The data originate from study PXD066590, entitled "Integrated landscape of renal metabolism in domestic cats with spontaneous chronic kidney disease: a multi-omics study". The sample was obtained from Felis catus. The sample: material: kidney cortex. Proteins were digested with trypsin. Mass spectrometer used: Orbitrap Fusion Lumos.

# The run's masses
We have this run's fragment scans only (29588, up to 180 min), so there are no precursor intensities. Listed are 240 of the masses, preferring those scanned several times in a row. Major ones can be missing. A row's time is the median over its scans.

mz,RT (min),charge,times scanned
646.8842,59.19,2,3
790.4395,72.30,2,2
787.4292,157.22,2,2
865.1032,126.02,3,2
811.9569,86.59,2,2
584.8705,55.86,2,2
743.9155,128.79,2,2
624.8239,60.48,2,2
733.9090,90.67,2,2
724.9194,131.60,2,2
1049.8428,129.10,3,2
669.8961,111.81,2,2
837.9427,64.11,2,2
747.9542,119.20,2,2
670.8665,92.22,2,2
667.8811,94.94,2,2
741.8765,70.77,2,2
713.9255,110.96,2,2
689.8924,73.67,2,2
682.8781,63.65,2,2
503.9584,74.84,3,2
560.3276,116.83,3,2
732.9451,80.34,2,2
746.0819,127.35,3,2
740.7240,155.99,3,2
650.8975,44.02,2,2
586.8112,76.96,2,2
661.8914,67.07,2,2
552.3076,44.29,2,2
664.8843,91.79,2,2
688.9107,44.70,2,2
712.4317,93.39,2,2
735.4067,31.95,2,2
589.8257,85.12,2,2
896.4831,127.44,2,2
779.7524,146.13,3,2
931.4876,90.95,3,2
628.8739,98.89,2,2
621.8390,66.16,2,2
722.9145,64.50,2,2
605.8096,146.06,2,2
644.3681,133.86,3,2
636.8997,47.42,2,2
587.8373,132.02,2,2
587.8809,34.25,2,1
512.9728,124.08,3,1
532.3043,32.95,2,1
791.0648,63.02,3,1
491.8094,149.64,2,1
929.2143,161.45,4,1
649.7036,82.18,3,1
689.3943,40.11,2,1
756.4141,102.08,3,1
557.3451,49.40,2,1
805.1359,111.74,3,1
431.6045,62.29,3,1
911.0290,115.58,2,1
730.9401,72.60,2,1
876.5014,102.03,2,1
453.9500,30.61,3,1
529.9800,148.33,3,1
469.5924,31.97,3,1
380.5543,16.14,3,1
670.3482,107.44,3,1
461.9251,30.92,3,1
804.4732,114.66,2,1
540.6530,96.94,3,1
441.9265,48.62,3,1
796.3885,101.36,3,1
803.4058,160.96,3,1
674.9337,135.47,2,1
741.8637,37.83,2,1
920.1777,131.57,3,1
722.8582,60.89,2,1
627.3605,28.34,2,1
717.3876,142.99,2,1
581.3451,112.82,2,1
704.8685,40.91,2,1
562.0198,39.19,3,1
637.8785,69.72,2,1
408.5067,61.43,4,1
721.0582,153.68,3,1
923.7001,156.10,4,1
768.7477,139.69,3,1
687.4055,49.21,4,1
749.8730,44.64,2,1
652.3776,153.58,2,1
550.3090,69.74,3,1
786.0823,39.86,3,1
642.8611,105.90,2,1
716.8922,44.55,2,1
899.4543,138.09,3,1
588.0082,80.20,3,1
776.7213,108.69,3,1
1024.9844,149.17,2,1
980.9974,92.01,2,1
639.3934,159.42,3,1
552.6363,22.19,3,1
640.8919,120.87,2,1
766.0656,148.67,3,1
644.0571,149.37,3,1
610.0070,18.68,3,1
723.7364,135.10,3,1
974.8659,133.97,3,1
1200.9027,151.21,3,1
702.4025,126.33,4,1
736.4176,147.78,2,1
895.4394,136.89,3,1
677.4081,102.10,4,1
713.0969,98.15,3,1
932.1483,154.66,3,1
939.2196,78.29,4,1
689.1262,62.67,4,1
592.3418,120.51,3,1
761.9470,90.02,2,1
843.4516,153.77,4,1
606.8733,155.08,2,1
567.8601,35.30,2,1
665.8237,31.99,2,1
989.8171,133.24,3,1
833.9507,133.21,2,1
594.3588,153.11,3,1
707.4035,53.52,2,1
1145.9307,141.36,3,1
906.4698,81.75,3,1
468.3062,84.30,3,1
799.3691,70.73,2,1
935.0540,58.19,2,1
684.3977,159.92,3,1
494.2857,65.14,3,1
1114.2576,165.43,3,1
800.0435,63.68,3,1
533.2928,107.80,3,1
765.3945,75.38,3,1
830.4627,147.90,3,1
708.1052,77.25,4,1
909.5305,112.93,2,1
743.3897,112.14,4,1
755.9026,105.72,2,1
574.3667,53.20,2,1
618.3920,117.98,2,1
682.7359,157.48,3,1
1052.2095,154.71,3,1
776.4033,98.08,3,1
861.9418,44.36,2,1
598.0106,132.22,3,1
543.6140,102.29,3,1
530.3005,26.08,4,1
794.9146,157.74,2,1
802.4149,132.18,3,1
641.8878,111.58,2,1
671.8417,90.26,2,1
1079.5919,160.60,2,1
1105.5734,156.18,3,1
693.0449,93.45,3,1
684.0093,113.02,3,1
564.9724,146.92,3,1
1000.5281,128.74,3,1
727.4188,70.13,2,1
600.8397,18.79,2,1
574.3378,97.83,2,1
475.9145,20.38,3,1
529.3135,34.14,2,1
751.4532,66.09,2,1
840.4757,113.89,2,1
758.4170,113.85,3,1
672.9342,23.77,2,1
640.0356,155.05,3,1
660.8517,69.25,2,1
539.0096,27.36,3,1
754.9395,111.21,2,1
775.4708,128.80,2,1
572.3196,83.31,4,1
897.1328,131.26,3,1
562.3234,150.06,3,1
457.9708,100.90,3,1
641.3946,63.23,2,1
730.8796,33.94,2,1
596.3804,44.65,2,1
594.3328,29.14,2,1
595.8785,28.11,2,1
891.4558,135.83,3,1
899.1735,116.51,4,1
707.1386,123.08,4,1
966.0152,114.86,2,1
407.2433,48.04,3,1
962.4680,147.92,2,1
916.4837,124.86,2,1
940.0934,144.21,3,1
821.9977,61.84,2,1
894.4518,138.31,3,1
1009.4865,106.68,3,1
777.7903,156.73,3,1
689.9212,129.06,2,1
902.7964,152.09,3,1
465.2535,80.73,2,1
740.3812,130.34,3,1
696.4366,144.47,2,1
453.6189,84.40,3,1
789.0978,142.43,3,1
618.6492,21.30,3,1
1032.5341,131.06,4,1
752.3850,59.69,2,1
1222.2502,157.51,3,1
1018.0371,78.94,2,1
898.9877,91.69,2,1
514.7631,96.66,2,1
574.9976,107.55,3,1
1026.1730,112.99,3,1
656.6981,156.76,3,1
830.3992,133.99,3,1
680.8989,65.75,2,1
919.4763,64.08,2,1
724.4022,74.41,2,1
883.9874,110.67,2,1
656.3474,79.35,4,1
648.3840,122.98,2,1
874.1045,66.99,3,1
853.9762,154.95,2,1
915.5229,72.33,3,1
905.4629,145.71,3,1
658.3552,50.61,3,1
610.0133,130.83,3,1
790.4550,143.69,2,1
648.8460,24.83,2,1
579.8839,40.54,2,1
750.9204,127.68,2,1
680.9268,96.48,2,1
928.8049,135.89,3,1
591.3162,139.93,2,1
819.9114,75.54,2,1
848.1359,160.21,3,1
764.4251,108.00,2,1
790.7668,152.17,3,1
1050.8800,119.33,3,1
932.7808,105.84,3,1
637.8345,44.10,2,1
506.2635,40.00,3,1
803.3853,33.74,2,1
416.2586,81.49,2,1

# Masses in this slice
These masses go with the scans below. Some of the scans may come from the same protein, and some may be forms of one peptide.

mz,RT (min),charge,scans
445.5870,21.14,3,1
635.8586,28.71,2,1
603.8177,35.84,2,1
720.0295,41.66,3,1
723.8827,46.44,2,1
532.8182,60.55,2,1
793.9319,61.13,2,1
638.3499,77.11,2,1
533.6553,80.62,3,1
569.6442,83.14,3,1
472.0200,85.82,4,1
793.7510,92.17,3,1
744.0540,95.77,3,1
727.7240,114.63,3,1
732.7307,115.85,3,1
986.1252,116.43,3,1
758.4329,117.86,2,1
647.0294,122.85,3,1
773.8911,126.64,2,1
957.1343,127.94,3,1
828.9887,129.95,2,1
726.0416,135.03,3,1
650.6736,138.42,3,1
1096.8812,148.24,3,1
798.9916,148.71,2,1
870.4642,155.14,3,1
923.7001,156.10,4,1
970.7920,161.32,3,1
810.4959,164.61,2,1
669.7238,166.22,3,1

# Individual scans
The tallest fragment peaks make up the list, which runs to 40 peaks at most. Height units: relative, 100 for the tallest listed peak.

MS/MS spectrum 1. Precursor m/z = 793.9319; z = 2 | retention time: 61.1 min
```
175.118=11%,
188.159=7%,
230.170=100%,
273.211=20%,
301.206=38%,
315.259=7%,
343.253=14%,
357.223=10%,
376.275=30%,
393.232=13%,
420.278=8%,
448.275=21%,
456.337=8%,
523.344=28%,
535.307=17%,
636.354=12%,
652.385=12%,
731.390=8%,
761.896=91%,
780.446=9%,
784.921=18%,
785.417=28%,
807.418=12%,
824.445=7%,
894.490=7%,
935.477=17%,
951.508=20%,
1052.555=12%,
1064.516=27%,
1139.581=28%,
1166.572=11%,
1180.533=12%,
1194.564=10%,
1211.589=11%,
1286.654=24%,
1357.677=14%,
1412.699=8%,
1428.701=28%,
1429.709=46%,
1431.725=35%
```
ID: (tmt)-AFSTGNQEFK(tmt) (99%)
Protein: Pantetheinase (VNN1, A0ABI7XA64)
Annotated peaks:
mz,ion
230.170,cleaved tag
273.211,a1
301.206,b1
376.275,y1
420.278,a2
448.275,b2
523.344,y2
535.307,b3
636.354,b4
652.385,y3
780.446,y4
784.921,prec-H2O²⁺
785.417,prec-NH3²⁺
807.418,b6
894.490,y5
935.477,b7
951.508,y6
1052.555,y7
1064.516,b8
1139.581,y8
1194.564,b9-NH3
1211.589,b9
1286.654,y9

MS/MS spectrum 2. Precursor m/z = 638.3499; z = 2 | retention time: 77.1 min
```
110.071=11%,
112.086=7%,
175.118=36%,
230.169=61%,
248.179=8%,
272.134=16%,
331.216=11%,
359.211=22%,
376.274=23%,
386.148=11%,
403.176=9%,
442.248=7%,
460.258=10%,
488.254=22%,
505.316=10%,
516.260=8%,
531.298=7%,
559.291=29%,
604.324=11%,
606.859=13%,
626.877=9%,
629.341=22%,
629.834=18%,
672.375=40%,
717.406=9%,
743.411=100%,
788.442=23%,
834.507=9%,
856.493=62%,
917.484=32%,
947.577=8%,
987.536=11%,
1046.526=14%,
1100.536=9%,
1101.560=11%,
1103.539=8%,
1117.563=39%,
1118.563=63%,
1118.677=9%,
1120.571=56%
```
ID: (tmt)-EEALALMNR (99%)
Protein: Pantetheinase (VNN1, A0ABI7XA64)
Annotated peaks:
mz,ion
112.086,immonium R-NH3
175.118,y1
230.169,cleaved tag
272.134,y2-NH3
331.216,a1
359.211,b1
403.176,y3-NH3
460.258,a2
488.254,b2
516.260,y4-NH3
531.298,a3
559.291,b3
604.324,y5
629.341,prec-H2O²⁺
629.834,prec-NH3²⁺
672.375,b4
717.406,y6
743.411,b5
788.442,y7
856.493,b6
917.484,y8
987.536,b7

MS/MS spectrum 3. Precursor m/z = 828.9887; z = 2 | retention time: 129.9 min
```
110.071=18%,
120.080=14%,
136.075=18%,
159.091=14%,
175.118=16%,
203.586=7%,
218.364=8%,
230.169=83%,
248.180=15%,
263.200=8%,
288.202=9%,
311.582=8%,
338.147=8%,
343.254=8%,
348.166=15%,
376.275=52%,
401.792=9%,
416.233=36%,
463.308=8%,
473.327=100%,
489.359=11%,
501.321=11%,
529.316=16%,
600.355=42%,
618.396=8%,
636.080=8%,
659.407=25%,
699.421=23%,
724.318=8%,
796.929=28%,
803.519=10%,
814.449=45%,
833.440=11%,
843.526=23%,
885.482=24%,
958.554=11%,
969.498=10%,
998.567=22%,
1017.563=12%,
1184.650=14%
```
ID: (tmt)-GEIAVN(deam)ALWPK(tmt) (99%)
Protein: Hydroxysteroid dehydrogenase-like protein 2 (HSDL2, A0ABI7WY11)
Annotated peaks:
mz,ion
159.091,immonium W
230.169,cleaved tag
376.275,y1
416.233,b2
473.327,y2
501.321,a3
529.316,b3
600.355,b4
659.407,y3
699.421,b5
814.449,b6
843.526,y5
885.482,b7
958.554,y6
998.567,b8
1184.650,b9

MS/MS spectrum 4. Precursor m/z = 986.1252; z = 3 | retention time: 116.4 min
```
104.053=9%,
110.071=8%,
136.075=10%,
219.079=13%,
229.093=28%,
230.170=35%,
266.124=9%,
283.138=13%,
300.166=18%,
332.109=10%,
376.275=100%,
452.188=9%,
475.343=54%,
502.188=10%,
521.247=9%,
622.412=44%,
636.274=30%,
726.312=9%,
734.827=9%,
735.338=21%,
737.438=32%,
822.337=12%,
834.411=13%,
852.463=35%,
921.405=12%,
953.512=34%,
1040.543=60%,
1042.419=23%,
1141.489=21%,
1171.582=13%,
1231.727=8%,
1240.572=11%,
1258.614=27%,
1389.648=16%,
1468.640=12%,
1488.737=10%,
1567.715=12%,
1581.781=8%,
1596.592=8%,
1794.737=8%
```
ID: GGNVGYGEPSHQADVVMSMSTDDFVK(tmt) (90%)
Protein: Hydroxysteroid dehydrogenase-like protein 2 (HSDL2, A0ABI7WY11)
Annotated peaks:
mz,ion
104.053,immonium M
110.071,immonium H
136.075,immonium Y
219.079,int MS
229.093,b3
230.170,cleaved tag
266.124,int HQ
332.109,int TDD
376.275,y1
452.188,int HQAD
475.343,y2
521.247,int PSHQA
622.412,y3
636.274,int PSHQAD
726.312,b15-NH3²⁺
734.827,b15²⁺
737.438,y4
852.463,y5
953.512,y6
1040.543,y7
1171.582,y8
1258.614,y9
1389.648,y10
1468.640,b15
1488.737,y11
1567.715,b16

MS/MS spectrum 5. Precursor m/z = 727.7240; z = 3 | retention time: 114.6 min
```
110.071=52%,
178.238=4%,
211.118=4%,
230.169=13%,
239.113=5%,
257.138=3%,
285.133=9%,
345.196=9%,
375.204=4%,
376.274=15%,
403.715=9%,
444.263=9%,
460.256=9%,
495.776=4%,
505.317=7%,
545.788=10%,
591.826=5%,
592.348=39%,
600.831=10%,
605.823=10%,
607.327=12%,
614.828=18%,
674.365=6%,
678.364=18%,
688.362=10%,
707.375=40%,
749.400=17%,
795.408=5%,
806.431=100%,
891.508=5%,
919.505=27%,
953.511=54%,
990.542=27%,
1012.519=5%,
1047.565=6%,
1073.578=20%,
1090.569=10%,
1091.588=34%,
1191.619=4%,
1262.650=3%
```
ID: (tmt)-DVYAAGIATHFVDSEK(tmt) (99%)
Protein: 3-hydroxyisobutyryl-CoA hydrolase (HIBCH, A0ABI7ZCK7)
Annotated peaks:
mz,ion
110.071,immonium H
211.118,int TH-CO
230.169,cleaved tag
239.113,int TH
257.138,int HF-CO
285.133,int HF
345.196,b1
376.274,y1
444.263,b2
505.317,y2
545.788,y7²⁺
592.348,y3
605.823,b10-H2O²⁺
607.327,b3
614.828,b10²⁺
678.364,b4
688.362,b11²⁺
707.375,y4
749.400,b5
795.408,b13²⁺
891.508,a7
919.505,b7
953.511,y6
990.542,b8
1073.578,b9-H2O
1090.569,y7
1091.588,b9
1191.619,y8
1262.650,y9

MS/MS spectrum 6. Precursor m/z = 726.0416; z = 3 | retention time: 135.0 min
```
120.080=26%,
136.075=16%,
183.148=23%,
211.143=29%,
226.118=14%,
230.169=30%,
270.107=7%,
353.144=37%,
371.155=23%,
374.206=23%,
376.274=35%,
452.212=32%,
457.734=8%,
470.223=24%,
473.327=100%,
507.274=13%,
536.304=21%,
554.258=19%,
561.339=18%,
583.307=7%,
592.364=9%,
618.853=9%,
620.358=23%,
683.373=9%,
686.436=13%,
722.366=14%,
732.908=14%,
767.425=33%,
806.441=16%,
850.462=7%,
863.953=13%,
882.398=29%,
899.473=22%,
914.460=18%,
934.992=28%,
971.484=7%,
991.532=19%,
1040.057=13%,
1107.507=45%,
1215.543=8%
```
ID: (tmt)-YNLFM(ox)GEDQFNVPK(tmt) (99%)
Protein: Pantetheinase (VNN1, A0ABI7XA64)
Annotated peaks:
mz,ion
120.080,immonium F
136.075,immonium Y
230.169,cleaved tag
376.274,y1
473.327,y2
507.274,b2
592.364,a3
620.358,b3
686.436,y4
767.425,b4
850.462,b5-CH4SO
914.460,b5
971.484,b6
1215.543,b8

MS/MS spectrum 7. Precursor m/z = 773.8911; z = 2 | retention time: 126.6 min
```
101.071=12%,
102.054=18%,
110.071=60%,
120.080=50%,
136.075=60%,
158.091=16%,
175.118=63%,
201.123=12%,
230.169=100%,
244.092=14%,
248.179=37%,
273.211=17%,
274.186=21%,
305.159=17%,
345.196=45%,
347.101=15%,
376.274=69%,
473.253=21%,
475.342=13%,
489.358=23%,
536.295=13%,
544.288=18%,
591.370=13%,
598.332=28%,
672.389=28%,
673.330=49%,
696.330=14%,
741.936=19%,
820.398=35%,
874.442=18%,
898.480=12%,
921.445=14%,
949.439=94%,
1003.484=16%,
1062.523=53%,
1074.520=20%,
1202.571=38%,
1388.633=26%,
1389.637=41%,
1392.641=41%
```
ID: (tmt)-DQAEFELYFR (99%)
Protein: Nicotinate phosphoribosyltransferase (NAPRT, A0ABI7VUL0)
Annotated peaks:
mz,ion
101.071,immonium Q
102.054,immonium E
120.080,immonium F
136.075,immonium Y
158.091,y1-NH3
175.118,y1
230.169,cleaved tag
305.159,y2-NH3
345.196,b1
473.253,b2
544.288,b3
598.332,y4
673.330,b4
820.398,b5
874.442,y6
921.445,a6
949.439,b6
1003.484,y7
1062.523,b7
1074.520,y8
1202.571,y9

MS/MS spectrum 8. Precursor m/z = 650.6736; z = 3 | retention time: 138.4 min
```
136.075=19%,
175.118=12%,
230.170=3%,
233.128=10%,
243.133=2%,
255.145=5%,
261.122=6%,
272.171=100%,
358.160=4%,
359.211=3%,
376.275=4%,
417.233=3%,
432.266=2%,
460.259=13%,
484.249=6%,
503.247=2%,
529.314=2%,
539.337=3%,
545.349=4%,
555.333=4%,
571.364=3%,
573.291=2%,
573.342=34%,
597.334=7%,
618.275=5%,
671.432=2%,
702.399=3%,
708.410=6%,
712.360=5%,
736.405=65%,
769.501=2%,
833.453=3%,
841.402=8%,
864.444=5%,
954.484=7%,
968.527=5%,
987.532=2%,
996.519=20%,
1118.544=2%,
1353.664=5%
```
ID: (tmt)-ETIYPYLEDIPDPR (99%)
Protein: Pantetheinase (VNN1, A0ABI7XA64)
Annotated peaks:
mz,ion
136.075,immonium Y
175.118,y1
230.170,cleaved tag
233.128,int YP-CO
243.133,int LE
255.145,y2-NH3
261.122,int YP
272.171,y2
358.160,int LED
359.211,b1
432.266,a2
460.259,b2
484.249,y4
503.247,int PYLE
545.349,a3
555.333,b3-H2O
573.342,b3
597.334,y5
618.275,int PYLED
708.410,a4
712.360,y6
736.405,b4
833.453,b5
841.402,y7
954.484,y8
968.527,a6
996.519,b6
1353.664,b9

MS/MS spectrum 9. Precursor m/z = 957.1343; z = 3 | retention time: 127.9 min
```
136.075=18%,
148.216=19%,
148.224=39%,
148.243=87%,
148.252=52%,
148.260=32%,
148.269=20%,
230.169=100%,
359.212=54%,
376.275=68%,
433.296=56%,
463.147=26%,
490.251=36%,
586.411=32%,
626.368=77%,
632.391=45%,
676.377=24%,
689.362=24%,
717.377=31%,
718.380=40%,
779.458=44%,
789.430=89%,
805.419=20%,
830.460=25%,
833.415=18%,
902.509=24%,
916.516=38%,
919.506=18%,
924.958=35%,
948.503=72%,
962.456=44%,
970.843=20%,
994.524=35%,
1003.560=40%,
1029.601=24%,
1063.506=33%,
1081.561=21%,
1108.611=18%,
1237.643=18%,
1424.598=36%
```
ID: (tmt)-SVSGESGETMDDVDQVTLYSYK(tmt) via the M+1 peak (90%)
Protein: Inter-alpha-trypsin inhibitor heavy chain 2 (ITIH2, A0ABI7Y5K4)
Annotated peaks:
mz,ion
136.075,immonium Y
230.169,cleaved tag
376.275,y1
463.147,int TMDD
626.368,y3
689.362,b5
789.430,y4
805.419,a7
833.415,b7
902.509,y5
962.456,b8
1003.560,y6
1063.506,b9
1424.598,b12

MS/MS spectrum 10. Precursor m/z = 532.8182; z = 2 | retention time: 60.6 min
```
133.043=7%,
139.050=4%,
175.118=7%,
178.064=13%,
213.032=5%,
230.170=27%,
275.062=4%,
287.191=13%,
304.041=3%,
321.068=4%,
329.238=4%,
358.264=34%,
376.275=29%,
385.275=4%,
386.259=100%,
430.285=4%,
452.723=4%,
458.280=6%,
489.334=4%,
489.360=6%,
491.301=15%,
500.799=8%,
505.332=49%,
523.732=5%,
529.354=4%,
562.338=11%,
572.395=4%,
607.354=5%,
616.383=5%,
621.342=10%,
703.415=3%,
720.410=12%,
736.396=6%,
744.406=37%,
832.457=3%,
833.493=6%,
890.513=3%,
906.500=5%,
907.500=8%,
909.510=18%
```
ID: (tmt)-VEYVIGR (90%)
Protein: Transglutaminase-like domain-containing protein (F13A1, A0ABI7ZRT8)
Annotated peaks:
mz,ion
175.118,y1
230.170,cleaved tag
329.238,b1
430.285,a2
458.280,b2
607.354,y5
621.342,b3
720.410,b4
736.396,y6
833.493,b5
890.513,b6

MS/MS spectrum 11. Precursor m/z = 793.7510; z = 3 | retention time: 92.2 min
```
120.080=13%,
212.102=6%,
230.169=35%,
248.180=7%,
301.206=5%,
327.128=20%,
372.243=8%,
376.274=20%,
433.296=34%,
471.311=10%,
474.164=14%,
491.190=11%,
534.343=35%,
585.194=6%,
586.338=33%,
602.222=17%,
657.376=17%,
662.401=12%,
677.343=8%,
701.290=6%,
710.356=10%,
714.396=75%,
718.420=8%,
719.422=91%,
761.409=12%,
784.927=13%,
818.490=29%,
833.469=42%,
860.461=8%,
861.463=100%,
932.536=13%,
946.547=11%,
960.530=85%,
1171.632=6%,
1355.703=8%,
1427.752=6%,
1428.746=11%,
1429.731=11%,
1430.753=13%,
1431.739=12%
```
ID: (tmt)-AAVDAGFVPNDM(ox)QVGQTGK(tmt) (99%)
Protein: Electron transfer flavoprotein subunit alpha, mitochondrial (ETFA, A0ABI7Y222)
Annotated peaks:
mz,ion
120.080,immonium F
212.102,int PN
230.169,cleaved tag
301.206,b1
327.128,int PND
372.243,b2
376.274,y1
433.296,y2
471.311,b3
474.164,int PNDM(ox)
534.343,y3
586.338,b4
602.222,int PNDM(ox)Q
657.376,b5
662.401,y4
701.290,int PNDM(ox)QV
710.356,y11²⁺
714.396,b6
719.422,y5
818.490,y6
833.469,a7
861.463,b7
932.536,a8
946.547,y7
960.530,b8
1171.632,b10
1355.703,y11-CH4SO

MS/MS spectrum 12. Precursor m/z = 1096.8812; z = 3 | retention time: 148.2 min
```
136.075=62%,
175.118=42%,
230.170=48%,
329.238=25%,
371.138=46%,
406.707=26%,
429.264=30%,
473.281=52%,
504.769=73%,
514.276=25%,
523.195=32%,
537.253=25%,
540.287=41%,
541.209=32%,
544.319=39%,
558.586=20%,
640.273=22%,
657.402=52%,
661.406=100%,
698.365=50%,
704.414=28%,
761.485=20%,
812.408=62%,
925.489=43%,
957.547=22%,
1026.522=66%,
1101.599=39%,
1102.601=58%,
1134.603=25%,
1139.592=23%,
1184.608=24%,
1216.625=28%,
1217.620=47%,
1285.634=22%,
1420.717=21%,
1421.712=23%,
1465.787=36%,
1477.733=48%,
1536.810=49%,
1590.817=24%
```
ID: (tmt)-AQGPDGGLTASTYSYLGGFDGSSNVLAGQLR (99%)
Protein: Nicotinate phosphoribosyltransferase (NAPRT, A0ABI7VUL0)
Annotated peaks:
mz,ion
136.075,immonium Y
175.118,y1
230.170,cleaved tag
429.264,b2
473.281,y4
514.276,y10-NH3²⁺
544.319,y5
657.402,y6
698.365,b5
812.408,b7
925.489,b8
957.547,y9
1101.599,y11
1184.608,b11
1216.625,y12
1420.717,y14
1421.712,y14 13C
1477.733,y15
1590.817,y16

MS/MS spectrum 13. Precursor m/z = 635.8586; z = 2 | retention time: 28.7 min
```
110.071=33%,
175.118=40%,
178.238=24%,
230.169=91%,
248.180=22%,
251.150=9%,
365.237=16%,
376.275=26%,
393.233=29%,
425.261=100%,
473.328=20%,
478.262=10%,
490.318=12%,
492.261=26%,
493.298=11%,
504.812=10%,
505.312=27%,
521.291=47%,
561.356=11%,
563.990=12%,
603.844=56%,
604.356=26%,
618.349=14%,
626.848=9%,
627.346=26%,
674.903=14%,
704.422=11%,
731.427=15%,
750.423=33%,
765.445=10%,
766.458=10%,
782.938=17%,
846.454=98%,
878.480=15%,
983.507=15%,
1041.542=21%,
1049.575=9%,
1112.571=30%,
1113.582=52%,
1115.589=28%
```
ID: (tmt)-YQPIDHIR (99%)
Protein: Anoctamin (ANO10, A0ABI7WDH8)
Annotated peaks:
mz,ion
110.071,immonium H
175.118,y1
230.169,cleaved tag
251.150,int HI
365.237,a1
393.233,b1
425.261,y3
492.261,b6²⁺
493.298,a2
521.291,b2
618.349,b3
626.848,prec-H2O²⁺
627.346,prec-NH3²⁺
731.427,b4
750.423,y6
846.454,b5
878.480,y7
983.507,b6

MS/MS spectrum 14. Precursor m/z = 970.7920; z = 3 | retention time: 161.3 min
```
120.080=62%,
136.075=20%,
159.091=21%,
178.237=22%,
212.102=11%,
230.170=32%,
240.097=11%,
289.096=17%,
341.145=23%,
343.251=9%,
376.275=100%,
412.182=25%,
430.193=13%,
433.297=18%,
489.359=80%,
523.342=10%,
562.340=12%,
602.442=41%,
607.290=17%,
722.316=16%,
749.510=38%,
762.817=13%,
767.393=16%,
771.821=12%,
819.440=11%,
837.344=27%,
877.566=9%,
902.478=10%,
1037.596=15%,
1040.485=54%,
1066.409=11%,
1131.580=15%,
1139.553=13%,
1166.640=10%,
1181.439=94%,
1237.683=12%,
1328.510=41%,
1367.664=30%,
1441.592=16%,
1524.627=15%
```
ID: (tmt)-DFDDDNDDFLTMAEC(cam)QFIIK(tmt) (99%)
Protein: Anoctamin (ANO10, A0ABI7WDH8)
Annotated peaks:
mz,ion
120.080,immonium F
230.170,cleaved tag
289.096,int C(cam)Q
376.275,y1
489.359,y2
602.442,y3
607.290,b3
722.316,b4
749.510,y4
837.344,b5
877.566,y5
1037.596,y6
1066.409,b7
1166.640,y7
1181.439,b8
1237.683,y8
1328.510,b9
1441.592,b10
1524.627,b11-H2O
Likely also present: (tmt)-EFNFASDVLDYWTQM(ox)EQEGK(tmt) [z=3] - y2 433.297, y3 562.340, b4 767.393, y5 819.440, b7 1040.485, b8 1139.553, b10 1367.664

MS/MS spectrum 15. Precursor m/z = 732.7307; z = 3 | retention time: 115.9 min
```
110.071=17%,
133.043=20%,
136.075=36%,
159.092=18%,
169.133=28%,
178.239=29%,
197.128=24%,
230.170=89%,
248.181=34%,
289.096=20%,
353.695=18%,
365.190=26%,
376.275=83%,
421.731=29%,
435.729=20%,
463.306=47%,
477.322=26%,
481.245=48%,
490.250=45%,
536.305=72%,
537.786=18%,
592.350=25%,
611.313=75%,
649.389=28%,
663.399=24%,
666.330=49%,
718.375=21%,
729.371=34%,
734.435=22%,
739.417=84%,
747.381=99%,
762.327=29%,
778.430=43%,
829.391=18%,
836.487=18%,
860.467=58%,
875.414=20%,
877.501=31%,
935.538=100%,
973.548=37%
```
ID: (tmt)-SATGNSILC(cam)QPVFESK(tmt) (99%)
Protein: GTPase, IMAP family member 5 (GIMAP5, A0ABI8AB90)
Annotated peaks:
mz,ion
133.043,immonium C(cam)
230.170,cleaved tag
376.275,y1
463.306,y2
592.350,y3
729.371,b6-H2O
739.417,y4
747.381,b6
860.467,b7
935.538,y6
973.548,b8

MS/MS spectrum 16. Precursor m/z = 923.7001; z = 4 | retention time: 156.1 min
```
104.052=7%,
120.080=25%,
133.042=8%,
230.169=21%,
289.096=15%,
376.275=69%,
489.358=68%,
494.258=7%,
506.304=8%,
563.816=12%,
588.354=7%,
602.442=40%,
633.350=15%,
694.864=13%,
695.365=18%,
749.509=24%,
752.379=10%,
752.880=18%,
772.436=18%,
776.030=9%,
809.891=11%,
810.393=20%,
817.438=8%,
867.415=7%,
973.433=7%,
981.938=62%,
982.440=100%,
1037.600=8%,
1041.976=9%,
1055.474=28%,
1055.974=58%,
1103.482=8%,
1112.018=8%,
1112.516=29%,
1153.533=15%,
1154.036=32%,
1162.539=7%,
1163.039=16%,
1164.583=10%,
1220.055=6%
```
Relative to scan 14, this peptide measures about 781.42 Da heavier. Recurring here: scan 14's y1, y2, y3, y4 and y6.
ID: (tmt)-YNFK(tmt)DFDDDNDDFLTMAEC(cam)QFIIK(tmt) (99%)
Protein: Anoctamin (ANO10, A0ABI7WDH8)
Annotated peaks:
mz,ion
104.052,immonium M
120.080,immonium F
133.042,immonium C(cam)
230.169,cleaved tag
289.096,int C(cam)Q
376.275,y1
489.358,y2
506.304,b4²⁺
563.816,b5²⁺
602.442,y3
694.864,b7²⁺
695.365,b7²⁺ 13C
749.509,y4
752.379,b8²⁺
752.880,b8²⁺ 13C
809.891,b9²⁺
810.393,b9²⁺ 13C
973.433,b12-NH3²⁺
981.938,b12²⁺
982.440,b12²⁺ 13C
1037.600,y6
1055.474,b13²⁺
1055.974,b13²⁺ 13C
1112.018,b14²⁺
1153.533,b15-H2O²⁺
1154.036,b15-NH3²⁺
1162.539,b15²⁺
1163.039,b15²⁺ 13C

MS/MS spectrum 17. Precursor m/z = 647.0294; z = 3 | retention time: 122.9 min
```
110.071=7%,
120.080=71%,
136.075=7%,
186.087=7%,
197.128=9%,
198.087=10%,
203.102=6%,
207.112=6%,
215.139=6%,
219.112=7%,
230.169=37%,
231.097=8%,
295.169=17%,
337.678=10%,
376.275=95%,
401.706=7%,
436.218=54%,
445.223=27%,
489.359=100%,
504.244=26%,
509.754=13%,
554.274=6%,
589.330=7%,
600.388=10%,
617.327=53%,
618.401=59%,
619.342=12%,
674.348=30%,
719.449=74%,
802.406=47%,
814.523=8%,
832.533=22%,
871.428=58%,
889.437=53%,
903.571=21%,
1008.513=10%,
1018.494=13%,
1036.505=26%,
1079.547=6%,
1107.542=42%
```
ID: (tmt)-NC(cam)IGQSFALTEIK(tmt) (99%)
Protein: Cytochrome P450 family 4 subfamily F member 3 (CYP4F3, A0ABI8AG90)
Annotated peaks:
mz,ion
120.080,immonium F
186.087,int GQ
197.128,int LT-H2O
203.102,int TE-CO
215.139,int LT
219.112,int FA
230.169,cleaved tag
231.097,int TE
376.275,y1
489.359,y2
504.244,b2
589.330,a3
600.388,y3-H2O
617.327,b3
618.401,y3
674.348,b4
719.449,y4
802.406,b5
814.523,y5-H2O
832.533,y5
871.428,b6-H2O
889.437,b6
903.571,y6
1008.513,a7
1018.494,b7-H2O
1036.505,b7
1079.547,a8
1107.542,b8

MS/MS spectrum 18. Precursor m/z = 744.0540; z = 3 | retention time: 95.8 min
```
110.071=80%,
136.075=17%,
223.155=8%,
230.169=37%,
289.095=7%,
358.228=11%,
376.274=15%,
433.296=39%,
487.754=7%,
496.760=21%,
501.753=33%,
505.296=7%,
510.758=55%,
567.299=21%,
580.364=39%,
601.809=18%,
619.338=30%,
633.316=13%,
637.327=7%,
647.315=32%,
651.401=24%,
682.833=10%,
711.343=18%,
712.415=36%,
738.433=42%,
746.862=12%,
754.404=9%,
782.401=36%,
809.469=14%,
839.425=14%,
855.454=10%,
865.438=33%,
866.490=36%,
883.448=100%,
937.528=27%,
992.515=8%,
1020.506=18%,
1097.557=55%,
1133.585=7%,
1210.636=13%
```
ID: (tmt)-QFNYTHIC(cam)AGASAFGK(tmt) (99%)
Protein: Electron transfer flavoprotein subunit alpha, mitochondrial (ETFA, A0ABI7Y222)
Annotated peaks:
mz,ion
110.071,immonium H
136.075,immonium Y
230.169,cleaved tag
289.095,int C(cam)AG
358.228,b1
376.274,y1
433.296,y2
501.753,b6-H2O²⁺
505.296,b2
510.758,b6²⁺
567.299,b7²⁺
580.364,y3
619.338,b3
647.315,b8²⁺
651.401,y4
682.833,b9²⁺
711.343,b10²⁺
738.433,y5
746.862,b11²⁺
754.404,a4
782.401,b4
809.469,y6
855.454,a5
865.438,b5-H2O
866.490,y7
883.448,b5
937.528,y8
992.515,a6
1020.506,b6
1097.557,y9
1133.585,b7
1210.636,y10

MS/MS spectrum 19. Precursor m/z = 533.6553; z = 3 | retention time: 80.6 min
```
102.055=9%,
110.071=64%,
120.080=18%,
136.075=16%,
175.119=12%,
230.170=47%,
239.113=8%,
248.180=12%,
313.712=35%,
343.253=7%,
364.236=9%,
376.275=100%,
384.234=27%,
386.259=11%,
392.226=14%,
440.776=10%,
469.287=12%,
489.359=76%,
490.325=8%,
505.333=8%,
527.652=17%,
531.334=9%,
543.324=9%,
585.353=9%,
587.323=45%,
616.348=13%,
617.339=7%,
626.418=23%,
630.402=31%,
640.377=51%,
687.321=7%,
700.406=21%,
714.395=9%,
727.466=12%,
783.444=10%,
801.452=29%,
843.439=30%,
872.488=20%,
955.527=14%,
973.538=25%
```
ID: (tmt)-ELDLTATHLK(tmt) (98%)
Protein: LRRCT domain-containing protein (CD180, A0ABI8A885)
Annotated peaks:
mz,ion
102.055,immonium E
110.071,immonium H
230.170,cleaved tag
239.113,int TH
313.712,y3²⁺
364.236,y4²⁺
376.275,y1
489.359,y2
527.652,prec-H2O³⁺
587.323,b3
626.418,y3
700.406,b4
727.466,y4
783.444,b5-H2O
801.452,b5
872.488,b6
955.527,b7-H2O
973.538,b7

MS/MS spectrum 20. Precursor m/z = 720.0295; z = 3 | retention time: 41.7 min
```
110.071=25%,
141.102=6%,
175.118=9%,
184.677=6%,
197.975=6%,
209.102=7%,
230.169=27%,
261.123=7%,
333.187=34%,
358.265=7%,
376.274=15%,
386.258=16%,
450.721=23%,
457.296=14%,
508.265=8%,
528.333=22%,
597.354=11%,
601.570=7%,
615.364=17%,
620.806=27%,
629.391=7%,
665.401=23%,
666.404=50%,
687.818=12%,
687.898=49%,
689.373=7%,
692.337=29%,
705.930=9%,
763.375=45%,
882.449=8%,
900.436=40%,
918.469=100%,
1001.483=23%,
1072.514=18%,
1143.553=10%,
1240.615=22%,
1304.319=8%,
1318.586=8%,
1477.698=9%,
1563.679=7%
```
ID: (tmt)-GVAASTSDPAATHAMLDSAR (99%)
Protein: Talin 2 (TLN2, A0ABI7ZL41)
Annotated peaks:
mz,ion
110.071,immonium H
175.118,y1
209.102,int HA
230.169,cleaved tag
333.187,y3
358.265,a2
386.258,b2
450.721,y8²⁺
457.296,b3
528.333,b4
597.354,b5-H2O
615.364,b5
620.806,y12²⁺
692.337,y6
763.375,y7
900.436,y8
918.469,b8
1001.483,y9
1072.514,y10
1143.553,y11
1240.615,y12

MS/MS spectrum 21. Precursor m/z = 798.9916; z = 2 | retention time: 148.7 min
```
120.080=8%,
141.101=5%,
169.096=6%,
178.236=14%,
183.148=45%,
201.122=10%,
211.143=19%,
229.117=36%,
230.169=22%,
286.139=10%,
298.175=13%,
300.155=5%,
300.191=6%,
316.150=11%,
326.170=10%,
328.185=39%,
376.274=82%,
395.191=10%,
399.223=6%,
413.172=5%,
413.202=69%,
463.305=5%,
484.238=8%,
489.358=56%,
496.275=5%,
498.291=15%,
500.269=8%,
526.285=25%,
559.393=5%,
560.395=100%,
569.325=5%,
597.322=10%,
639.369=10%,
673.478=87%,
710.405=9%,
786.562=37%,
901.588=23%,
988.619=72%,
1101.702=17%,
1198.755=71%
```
ID: LDVAPISDIIAIK(tmt) (99%)
Protein: Electron transfer flavoprotein subunit alpha, mitochondrial (ETFA, A0ABI7Y222)
Annotated peaks:
mz,ion
141.101,int AP-CO
169.096,int AP
183.148,int PI-CO
201.122,a2
211.143,int PI
229.117,b2
230.169,cleaved tag
286.139,int DVA
298.175,int PIS
300.191,a3
316.150,int ISD
328.185,b3
376.274,y1
399.223,b4
413.202,int PISD
489.358,y2
496.275,b5
526.285,int PISDI
560.395,y3
639.369,int PISDII
673.478,y4
786.562,y5
901.588,y6
988.619,y7
1101.702,y8
1198.755,y9

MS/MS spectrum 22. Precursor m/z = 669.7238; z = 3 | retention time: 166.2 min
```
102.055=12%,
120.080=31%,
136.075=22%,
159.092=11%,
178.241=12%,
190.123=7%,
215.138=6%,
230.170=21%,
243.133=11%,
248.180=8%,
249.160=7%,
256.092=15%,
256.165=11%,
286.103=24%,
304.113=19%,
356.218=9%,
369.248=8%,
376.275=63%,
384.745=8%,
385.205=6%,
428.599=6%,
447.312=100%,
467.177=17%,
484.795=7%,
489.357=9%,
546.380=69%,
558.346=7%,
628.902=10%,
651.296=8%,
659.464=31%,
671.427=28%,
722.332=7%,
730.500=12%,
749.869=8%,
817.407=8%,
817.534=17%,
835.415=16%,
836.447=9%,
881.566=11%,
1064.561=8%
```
ID: SSEYIAAILELSALVAK(tmt) (99%)
Protein: Cytochrome P450 family 4 subfamily F member 3 (CYP4F3, A0ABI8AG90)
Annotated peaks:
mz,ion
102.055,immonium E
136.075,immonium Y
215.138,int LE-CO
230.170,cleaved tag
243.133,int LE
256.165,int IAA
286.103,b3-H2O
304.113,b3
356.218,int ILE
369.248,int IAAI
376.275,y1
447.312,y2
467.177,b4
546.380,y3
651.296,b6
659.464,y4
722.332,b7
730.500,y5
817.407,b8-H2O
817.534,y6
835.415,b8

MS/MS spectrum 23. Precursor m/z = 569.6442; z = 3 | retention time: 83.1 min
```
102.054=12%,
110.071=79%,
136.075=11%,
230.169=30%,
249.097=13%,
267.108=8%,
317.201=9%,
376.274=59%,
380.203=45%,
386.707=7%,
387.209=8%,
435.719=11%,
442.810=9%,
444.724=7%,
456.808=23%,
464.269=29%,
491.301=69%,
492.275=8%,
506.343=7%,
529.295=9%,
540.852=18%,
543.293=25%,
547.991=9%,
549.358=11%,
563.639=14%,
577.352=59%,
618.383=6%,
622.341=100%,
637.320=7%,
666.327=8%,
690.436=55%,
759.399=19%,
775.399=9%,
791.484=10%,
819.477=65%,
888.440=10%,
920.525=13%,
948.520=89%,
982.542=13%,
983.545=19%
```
ID: (tmt)-SFILEEHMDK(tmt) (99%)
Protein: 3-hydroxyisobutyryl-CoA hydrolase (HIBCH, A0ABI7ZCK7)
Annotated peaks:
mz,ion
102.054,immonium E
110.071,immonium H
230.169,cleaved tag
249.097,int EH-H2O
267.108,int EH
317.201,b1
376.274,y1
380.203,y4²⁺
435.719,y5-H2O²⁺
444.724,y5²⁺
464.269,b2
491.301,y2
543.293,b7²⁺
549.358,a3
563.639,prec-H2O³⁺
577.352,b3
622.341,y3
666.327,b9²⁺
690.436,b4
759.399,y4
791.484,a5
819.477,b5
888.440,y5
920.525,a6
948.520,b6

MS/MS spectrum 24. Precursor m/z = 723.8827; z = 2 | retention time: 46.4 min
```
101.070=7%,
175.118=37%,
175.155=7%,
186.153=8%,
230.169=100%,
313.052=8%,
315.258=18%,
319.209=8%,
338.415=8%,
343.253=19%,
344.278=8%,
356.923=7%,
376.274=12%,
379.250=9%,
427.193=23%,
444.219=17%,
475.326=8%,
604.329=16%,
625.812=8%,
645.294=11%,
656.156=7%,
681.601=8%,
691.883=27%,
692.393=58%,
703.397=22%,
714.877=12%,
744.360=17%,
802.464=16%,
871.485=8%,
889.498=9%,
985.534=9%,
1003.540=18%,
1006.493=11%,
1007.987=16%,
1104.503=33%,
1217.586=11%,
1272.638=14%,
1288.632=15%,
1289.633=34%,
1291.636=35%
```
ID: (tmt)-ITC(cam)VVSNPGDR (99%)
Protein: Ig-like domain-containing protein (LOC102902050, A0ABI7XRV1)
Annotated peaks:
mz,ion
175.118,y1
230.169,cleaved tag
315.258,a1
343.253,b1
427.193,y4-NH3
444.219,y4
604.329,b3
645.294,y6
703.397,b4
714.877,prec-H2O²⁺
744.360,y7
802.464,b5
871.485,b6-H2O
889.498,b6
985.534,b7-H2O
1003.540,b7
1104.503,y10
1272.638,b10

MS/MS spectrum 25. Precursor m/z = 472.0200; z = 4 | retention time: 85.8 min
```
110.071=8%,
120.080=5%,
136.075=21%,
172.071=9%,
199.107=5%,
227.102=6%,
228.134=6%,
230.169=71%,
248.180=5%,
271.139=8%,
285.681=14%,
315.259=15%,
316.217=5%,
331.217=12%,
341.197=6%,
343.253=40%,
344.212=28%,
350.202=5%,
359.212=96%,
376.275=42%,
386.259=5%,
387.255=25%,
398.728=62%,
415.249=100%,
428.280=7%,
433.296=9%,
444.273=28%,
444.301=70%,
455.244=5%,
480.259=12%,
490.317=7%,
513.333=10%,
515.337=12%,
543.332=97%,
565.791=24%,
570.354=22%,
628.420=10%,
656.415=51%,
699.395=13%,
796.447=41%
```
ID: (tmt)-IEAIVGNYPEGHK(tmt) (99%)
Protein: NADH dehydrogenase [ubiquinone] flavoprotein 2, mitochondrial (NDUFV2, A0ABI7WAG3)
Annotated peaks:
mz,ion
110.071,immonium H
136.075,immonium Y
172.071,int GN
199.107,int PE-CO
227.102,int PE
230.169,cleaved tag
271.139,int VGN
285.681,y3²⁺
315.259,a1
341.197,y4-H2O²⁺
343.253,b1
350.202,y4²⁺
376.275,y1
398.728,y5²⁺
444.301,a2
480.259,y6²⁺
513.333,y2
515.337,a3
543.332,b3
565.791,y8²⁺
570.354,y3
628.420,a4
656.415,b4
699.395,y4
796.447,y5

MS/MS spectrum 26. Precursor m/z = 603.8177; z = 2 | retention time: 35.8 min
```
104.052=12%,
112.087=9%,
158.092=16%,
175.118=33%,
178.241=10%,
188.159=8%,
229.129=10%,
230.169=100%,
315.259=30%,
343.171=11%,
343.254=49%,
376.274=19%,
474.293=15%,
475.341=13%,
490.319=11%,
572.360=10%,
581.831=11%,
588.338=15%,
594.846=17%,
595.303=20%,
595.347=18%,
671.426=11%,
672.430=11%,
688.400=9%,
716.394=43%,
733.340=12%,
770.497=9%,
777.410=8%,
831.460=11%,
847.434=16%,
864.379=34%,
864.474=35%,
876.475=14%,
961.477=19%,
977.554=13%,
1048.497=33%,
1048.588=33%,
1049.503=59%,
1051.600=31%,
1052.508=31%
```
ID: (tmt)-LMNQMNAR (99%)
Protein: Hydroxysteroid dehydrogenase-like protein 2 (HSDL2, A0ABI7WY11)
Annotated peaks:
mz,ion
104.052,immonium M
112.087,immonium R-NH3
158.092,y1-NH3
175.118,y1
229.129,y2-NH3
230.169,cleaved tag
315.259,a1
343.171,y3-NH3
343.254,b1
474.293,b2
588.338,b3
595.303,prec-NH3²⁺
688.400,a4
716.394,b4
733.340,y6
847.434,b5
864.379,y7
961.477,b6

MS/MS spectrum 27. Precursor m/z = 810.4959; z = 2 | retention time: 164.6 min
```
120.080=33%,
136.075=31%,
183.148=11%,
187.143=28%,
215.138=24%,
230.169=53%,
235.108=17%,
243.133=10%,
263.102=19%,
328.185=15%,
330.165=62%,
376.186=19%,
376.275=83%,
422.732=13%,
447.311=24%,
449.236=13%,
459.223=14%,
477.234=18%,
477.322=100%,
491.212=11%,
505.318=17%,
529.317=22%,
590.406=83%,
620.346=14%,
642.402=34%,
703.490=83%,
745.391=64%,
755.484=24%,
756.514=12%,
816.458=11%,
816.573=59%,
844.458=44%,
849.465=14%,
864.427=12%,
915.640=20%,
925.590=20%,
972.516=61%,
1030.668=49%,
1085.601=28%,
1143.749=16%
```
ID: TLDFIDVLLLTK(tmt) (99%)
Protein: Cytochrome P450 family 4 subfamily F member 3 (CYP4F3, A0ABI8AG90)
Annotated peaks:
mz,ion
120.080,immonium F
187.143,a2
215.138,b2
230.169,cleaved tag
235.108,int DF-CO
263.102,int DF
328.185,int IDV
330.165,b3
376.186,int LDF
376.275,y1
449.236,a4
459.223,b4-H2O
477.234,b4
477.322,y2
491.212,int DFID
590.406,y3
703.490,y4
816.573,y5
915.640,y6
1030.668,y7
1143.749,y8

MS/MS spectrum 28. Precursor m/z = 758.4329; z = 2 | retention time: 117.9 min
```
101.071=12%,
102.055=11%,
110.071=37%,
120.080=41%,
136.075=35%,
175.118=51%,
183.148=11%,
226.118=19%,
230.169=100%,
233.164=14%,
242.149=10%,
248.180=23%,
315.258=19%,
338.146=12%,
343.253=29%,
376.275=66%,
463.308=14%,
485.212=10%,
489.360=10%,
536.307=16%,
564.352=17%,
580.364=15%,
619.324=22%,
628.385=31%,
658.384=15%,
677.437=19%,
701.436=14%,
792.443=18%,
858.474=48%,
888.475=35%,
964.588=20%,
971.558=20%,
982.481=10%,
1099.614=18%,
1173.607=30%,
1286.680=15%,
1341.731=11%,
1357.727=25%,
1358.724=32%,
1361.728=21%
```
ID: not identified

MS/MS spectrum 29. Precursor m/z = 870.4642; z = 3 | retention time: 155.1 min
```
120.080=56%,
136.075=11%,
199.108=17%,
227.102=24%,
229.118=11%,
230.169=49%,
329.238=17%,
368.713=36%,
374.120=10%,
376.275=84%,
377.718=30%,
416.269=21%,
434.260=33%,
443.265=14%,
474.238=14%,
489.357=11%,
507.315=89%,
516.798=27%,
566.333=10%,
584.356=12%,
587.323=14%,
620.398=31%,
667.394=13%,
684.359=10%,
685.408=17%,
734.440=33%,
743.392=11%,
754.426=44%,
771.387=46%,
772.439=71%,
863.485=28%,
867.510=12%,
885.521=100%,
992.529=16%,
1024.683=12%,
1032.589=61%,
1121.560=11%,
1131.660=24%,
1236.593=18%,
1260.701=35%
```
ID: (tmt)-VSPATSLFVELDEEENLMK(tmt) (99%)
Protein: Bcl-2 Bcl-2 homology region 1-3 domain-containing protein (BCL2L13, A0ABI7YY40)
Annotated peaks:
mz,ion
120.080,immonium F
229.118,int VE
230.169,cleaved tag
329.238,b1
374.120,int DEE
376.275,y1
416.269,b2
507.315,y2
584.356,b4
620.398,y3
667.394,b5-H2O
685.408,b5
734.440,y4
754.426,b6-H2O
772.439,b6
863.485,y5
867.510,b7-H2O
885.521,b7
992.529,y6
1032.589,b8
1121.560,y7
1131.660,b9
1236.593,y8
1260.701,b10

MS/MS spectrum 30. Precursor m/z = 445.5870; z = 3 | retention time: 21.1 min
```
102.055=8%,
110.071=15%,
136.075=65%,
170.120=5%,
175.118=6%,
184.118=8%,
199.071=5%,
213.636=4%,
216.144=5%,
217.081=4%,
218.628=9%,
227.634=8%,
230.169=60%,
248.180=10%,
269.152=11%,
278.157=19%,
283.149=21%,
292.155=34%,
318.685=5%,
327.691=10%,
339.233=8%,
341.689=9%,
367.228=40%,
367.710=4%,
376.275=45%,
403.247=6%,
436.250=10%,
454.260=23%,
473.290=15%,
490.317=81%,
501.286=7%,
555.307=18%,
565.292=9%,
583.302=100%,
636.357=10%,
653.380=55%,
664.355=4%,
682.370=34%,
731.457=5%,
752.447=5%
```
ID: (tmt)-HSEVYNK(tmt) (99%)
Protein: glycerophosphocholine cholinephosphodiesterase (ENPP6, A0ABI7WY19)
Annotated peaks:
mz,ion
102.055,immonium E
110.071,immonium H
136.075,immonium Y
184.118,b1²⁺
199.071,int SE-H2O
217.081,int SE
218.628,b2-H2O²⁺
227.634,b2²⁺
230.169,cleaved tag
283.149,b3-H2O²⁺
292.155,b3²⁺
339.233,a1
341.689,b4²⁺
367.228,b1
376.275,y1
436.250,b2-H2O
454.260,b2
473.290,y2-NH3
490.317,y2
555.307,a3
565.292,b3-H2O
583.302,b3
636.357,y3-NH3
653.380,y3
664.355,b4-H2O
682.370,b4
752.447,y4

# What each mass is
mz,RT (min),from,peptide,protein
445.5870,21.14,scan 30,(tmt)-HSEVYNK(tmt),ENPP6
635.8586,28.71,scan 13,(tmt)-YQPIDHIR,ANO10
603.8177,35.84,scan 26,(tmt)-LMNQMNAR,HSDL2
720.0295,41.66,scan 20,(tmt)-GVAASTSDPAATHAMLDSAR,TLN2
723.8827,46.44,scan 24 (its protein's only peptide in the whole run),(tmt)-ITC(cam)VVSNPGDR,Ig-like domain-containing protein (A0ABI7XRV1) (rests on one peptide)
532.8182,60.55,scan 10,(tmt)-VEYVIGR,F13A1
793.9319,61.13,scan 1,(tmt)-AFSTGNQEFK(tmt),VNN1
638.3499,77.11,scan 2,(tmt)-EEALALMNR,VNN1
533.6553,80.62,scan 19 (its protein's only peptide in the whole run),(tmt)-ELDLTATHLK(tmt),CD180 (rests on one peptide)
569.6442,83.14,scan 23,(tmt)-SFILEEHMDK(tmt),HIBCH
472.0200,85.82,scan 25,(tmt)-IEAIVGNYPEGHK(tmt),NDUFV2
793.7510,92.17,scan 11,(tmt)-AAVDAGFVPNDM(ox)QVGQTGK(tmt),ETFA
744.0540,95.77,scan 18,(tmt)-QFNYTHIC(cam)AGASAFGK(tmt),ETFA
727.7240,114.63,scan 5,(tmt)-DVYAAGIATHFVDSEK(tmt),HIBCH
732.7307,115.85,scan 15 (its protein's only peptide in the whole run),(tmt)-SATGNSILC(cam)QPVFESK(tmt),GIMAP5 (rests on one peptide)
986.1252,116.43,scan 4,GGNVGYGEPSHQADVVMSMSTDDFVK(tmt),HSDL2
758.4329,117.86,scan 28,unknown,-
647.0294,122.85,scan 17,(tmt)-NC(cam)IGQSFALTEIK(tmt),CYP4F3
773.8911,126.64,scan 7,(tmt)-DQAEFELYFR,NAPRT
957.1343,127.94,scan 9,(tmt)-SVSGESGETMDDVDQVTLYSYK(tmt) via the M+1 peak,ITIH2
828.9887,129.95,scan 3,(tmt)-GEIAVN(deam)ALWPK(tmt),HSDL2
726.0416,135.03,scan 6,(tmt)-YNLFM(ox)GEDQFNVPK(tmt),VNN1
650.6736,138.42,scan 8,(tmt)-ETIYPYLEDIPDPR,VNN1
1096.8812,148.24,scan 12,(tmt)-AQGPDGGLTASTYSYLGGFDGSSNVLAGQLR,NAPRT
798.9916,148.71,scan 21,LDVAPISDIIAIK(tmt),ETFA
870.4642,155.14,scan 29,(tmt)-VSPATSLFVELDEEENLMK(tmt),BCL2L13
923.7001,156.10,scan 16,(tmt)-YNFK(tmt)DFDDDNDDFLTMAEC(cam)QFIIK(tmt),ANO10
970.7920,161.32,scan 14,(tmt)-DFDDDNDDFLTMAEC(cam)QFIIK(tmt),ANO10
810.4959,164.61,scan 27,TLDFIDVLLLTK(tmt),CYP4F3
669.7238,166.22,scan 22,SSEYIAAILELSALVAK(tmt),CYP4F3

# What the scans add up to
- Scans 1, 2, 6 and 8: 4 peptides of Pantetheinase (VNN1, A0ABI7XA64). These scans cover residues 48-56, 91-104, 180-193 and 326-335 of its 519 residues.
- Scans 3, 4 and 26: 3 peptides of Hydroxysteroid dehydrogenase-like protein 2 (HSDL2, A0ABI7WY11). These scans cover residues 188-198, 353-378 and 410-417 of its 418 residues.
- Scans 5 and 23: 2 peptides of 3-hydroxyisobutyryl-CoA hydrolase (HIBCH, A0ABI7ZCK7). These scans cover residues 206-221 and 290-299 of its 418 residues.
- Scans 7 and 12: 2 peptides of Nicotinate phosphoribosyltransferase (NAPRT, A0ABI7VUL0). These scans cover residues 37-46 and 173-203 of its 538 residues.
- Scans 11, 18 and 21: 3 peptides of Electron transfer flavoprotein subunit alpha, mitochondrial (ETFA, A0ABI7Y222). These scans cover residues 187-202, 212-224 and 335-353 of its 418 residues.
- Scans 13, 14 and 16: 3 peptides of Anoctamin (ANO10, A0ABI7WDH8). These scans cover residues 106-129 and 194-201 of its 732 residues.
- Scans 17, 22 and 27: 3 peptides of Cytochrome P450 family 4 subfamily F member 3 (CYP4F3, A0ABI8AG90). These scans cover residues 216-232, 293-304 and 465-477 of its 522 residues.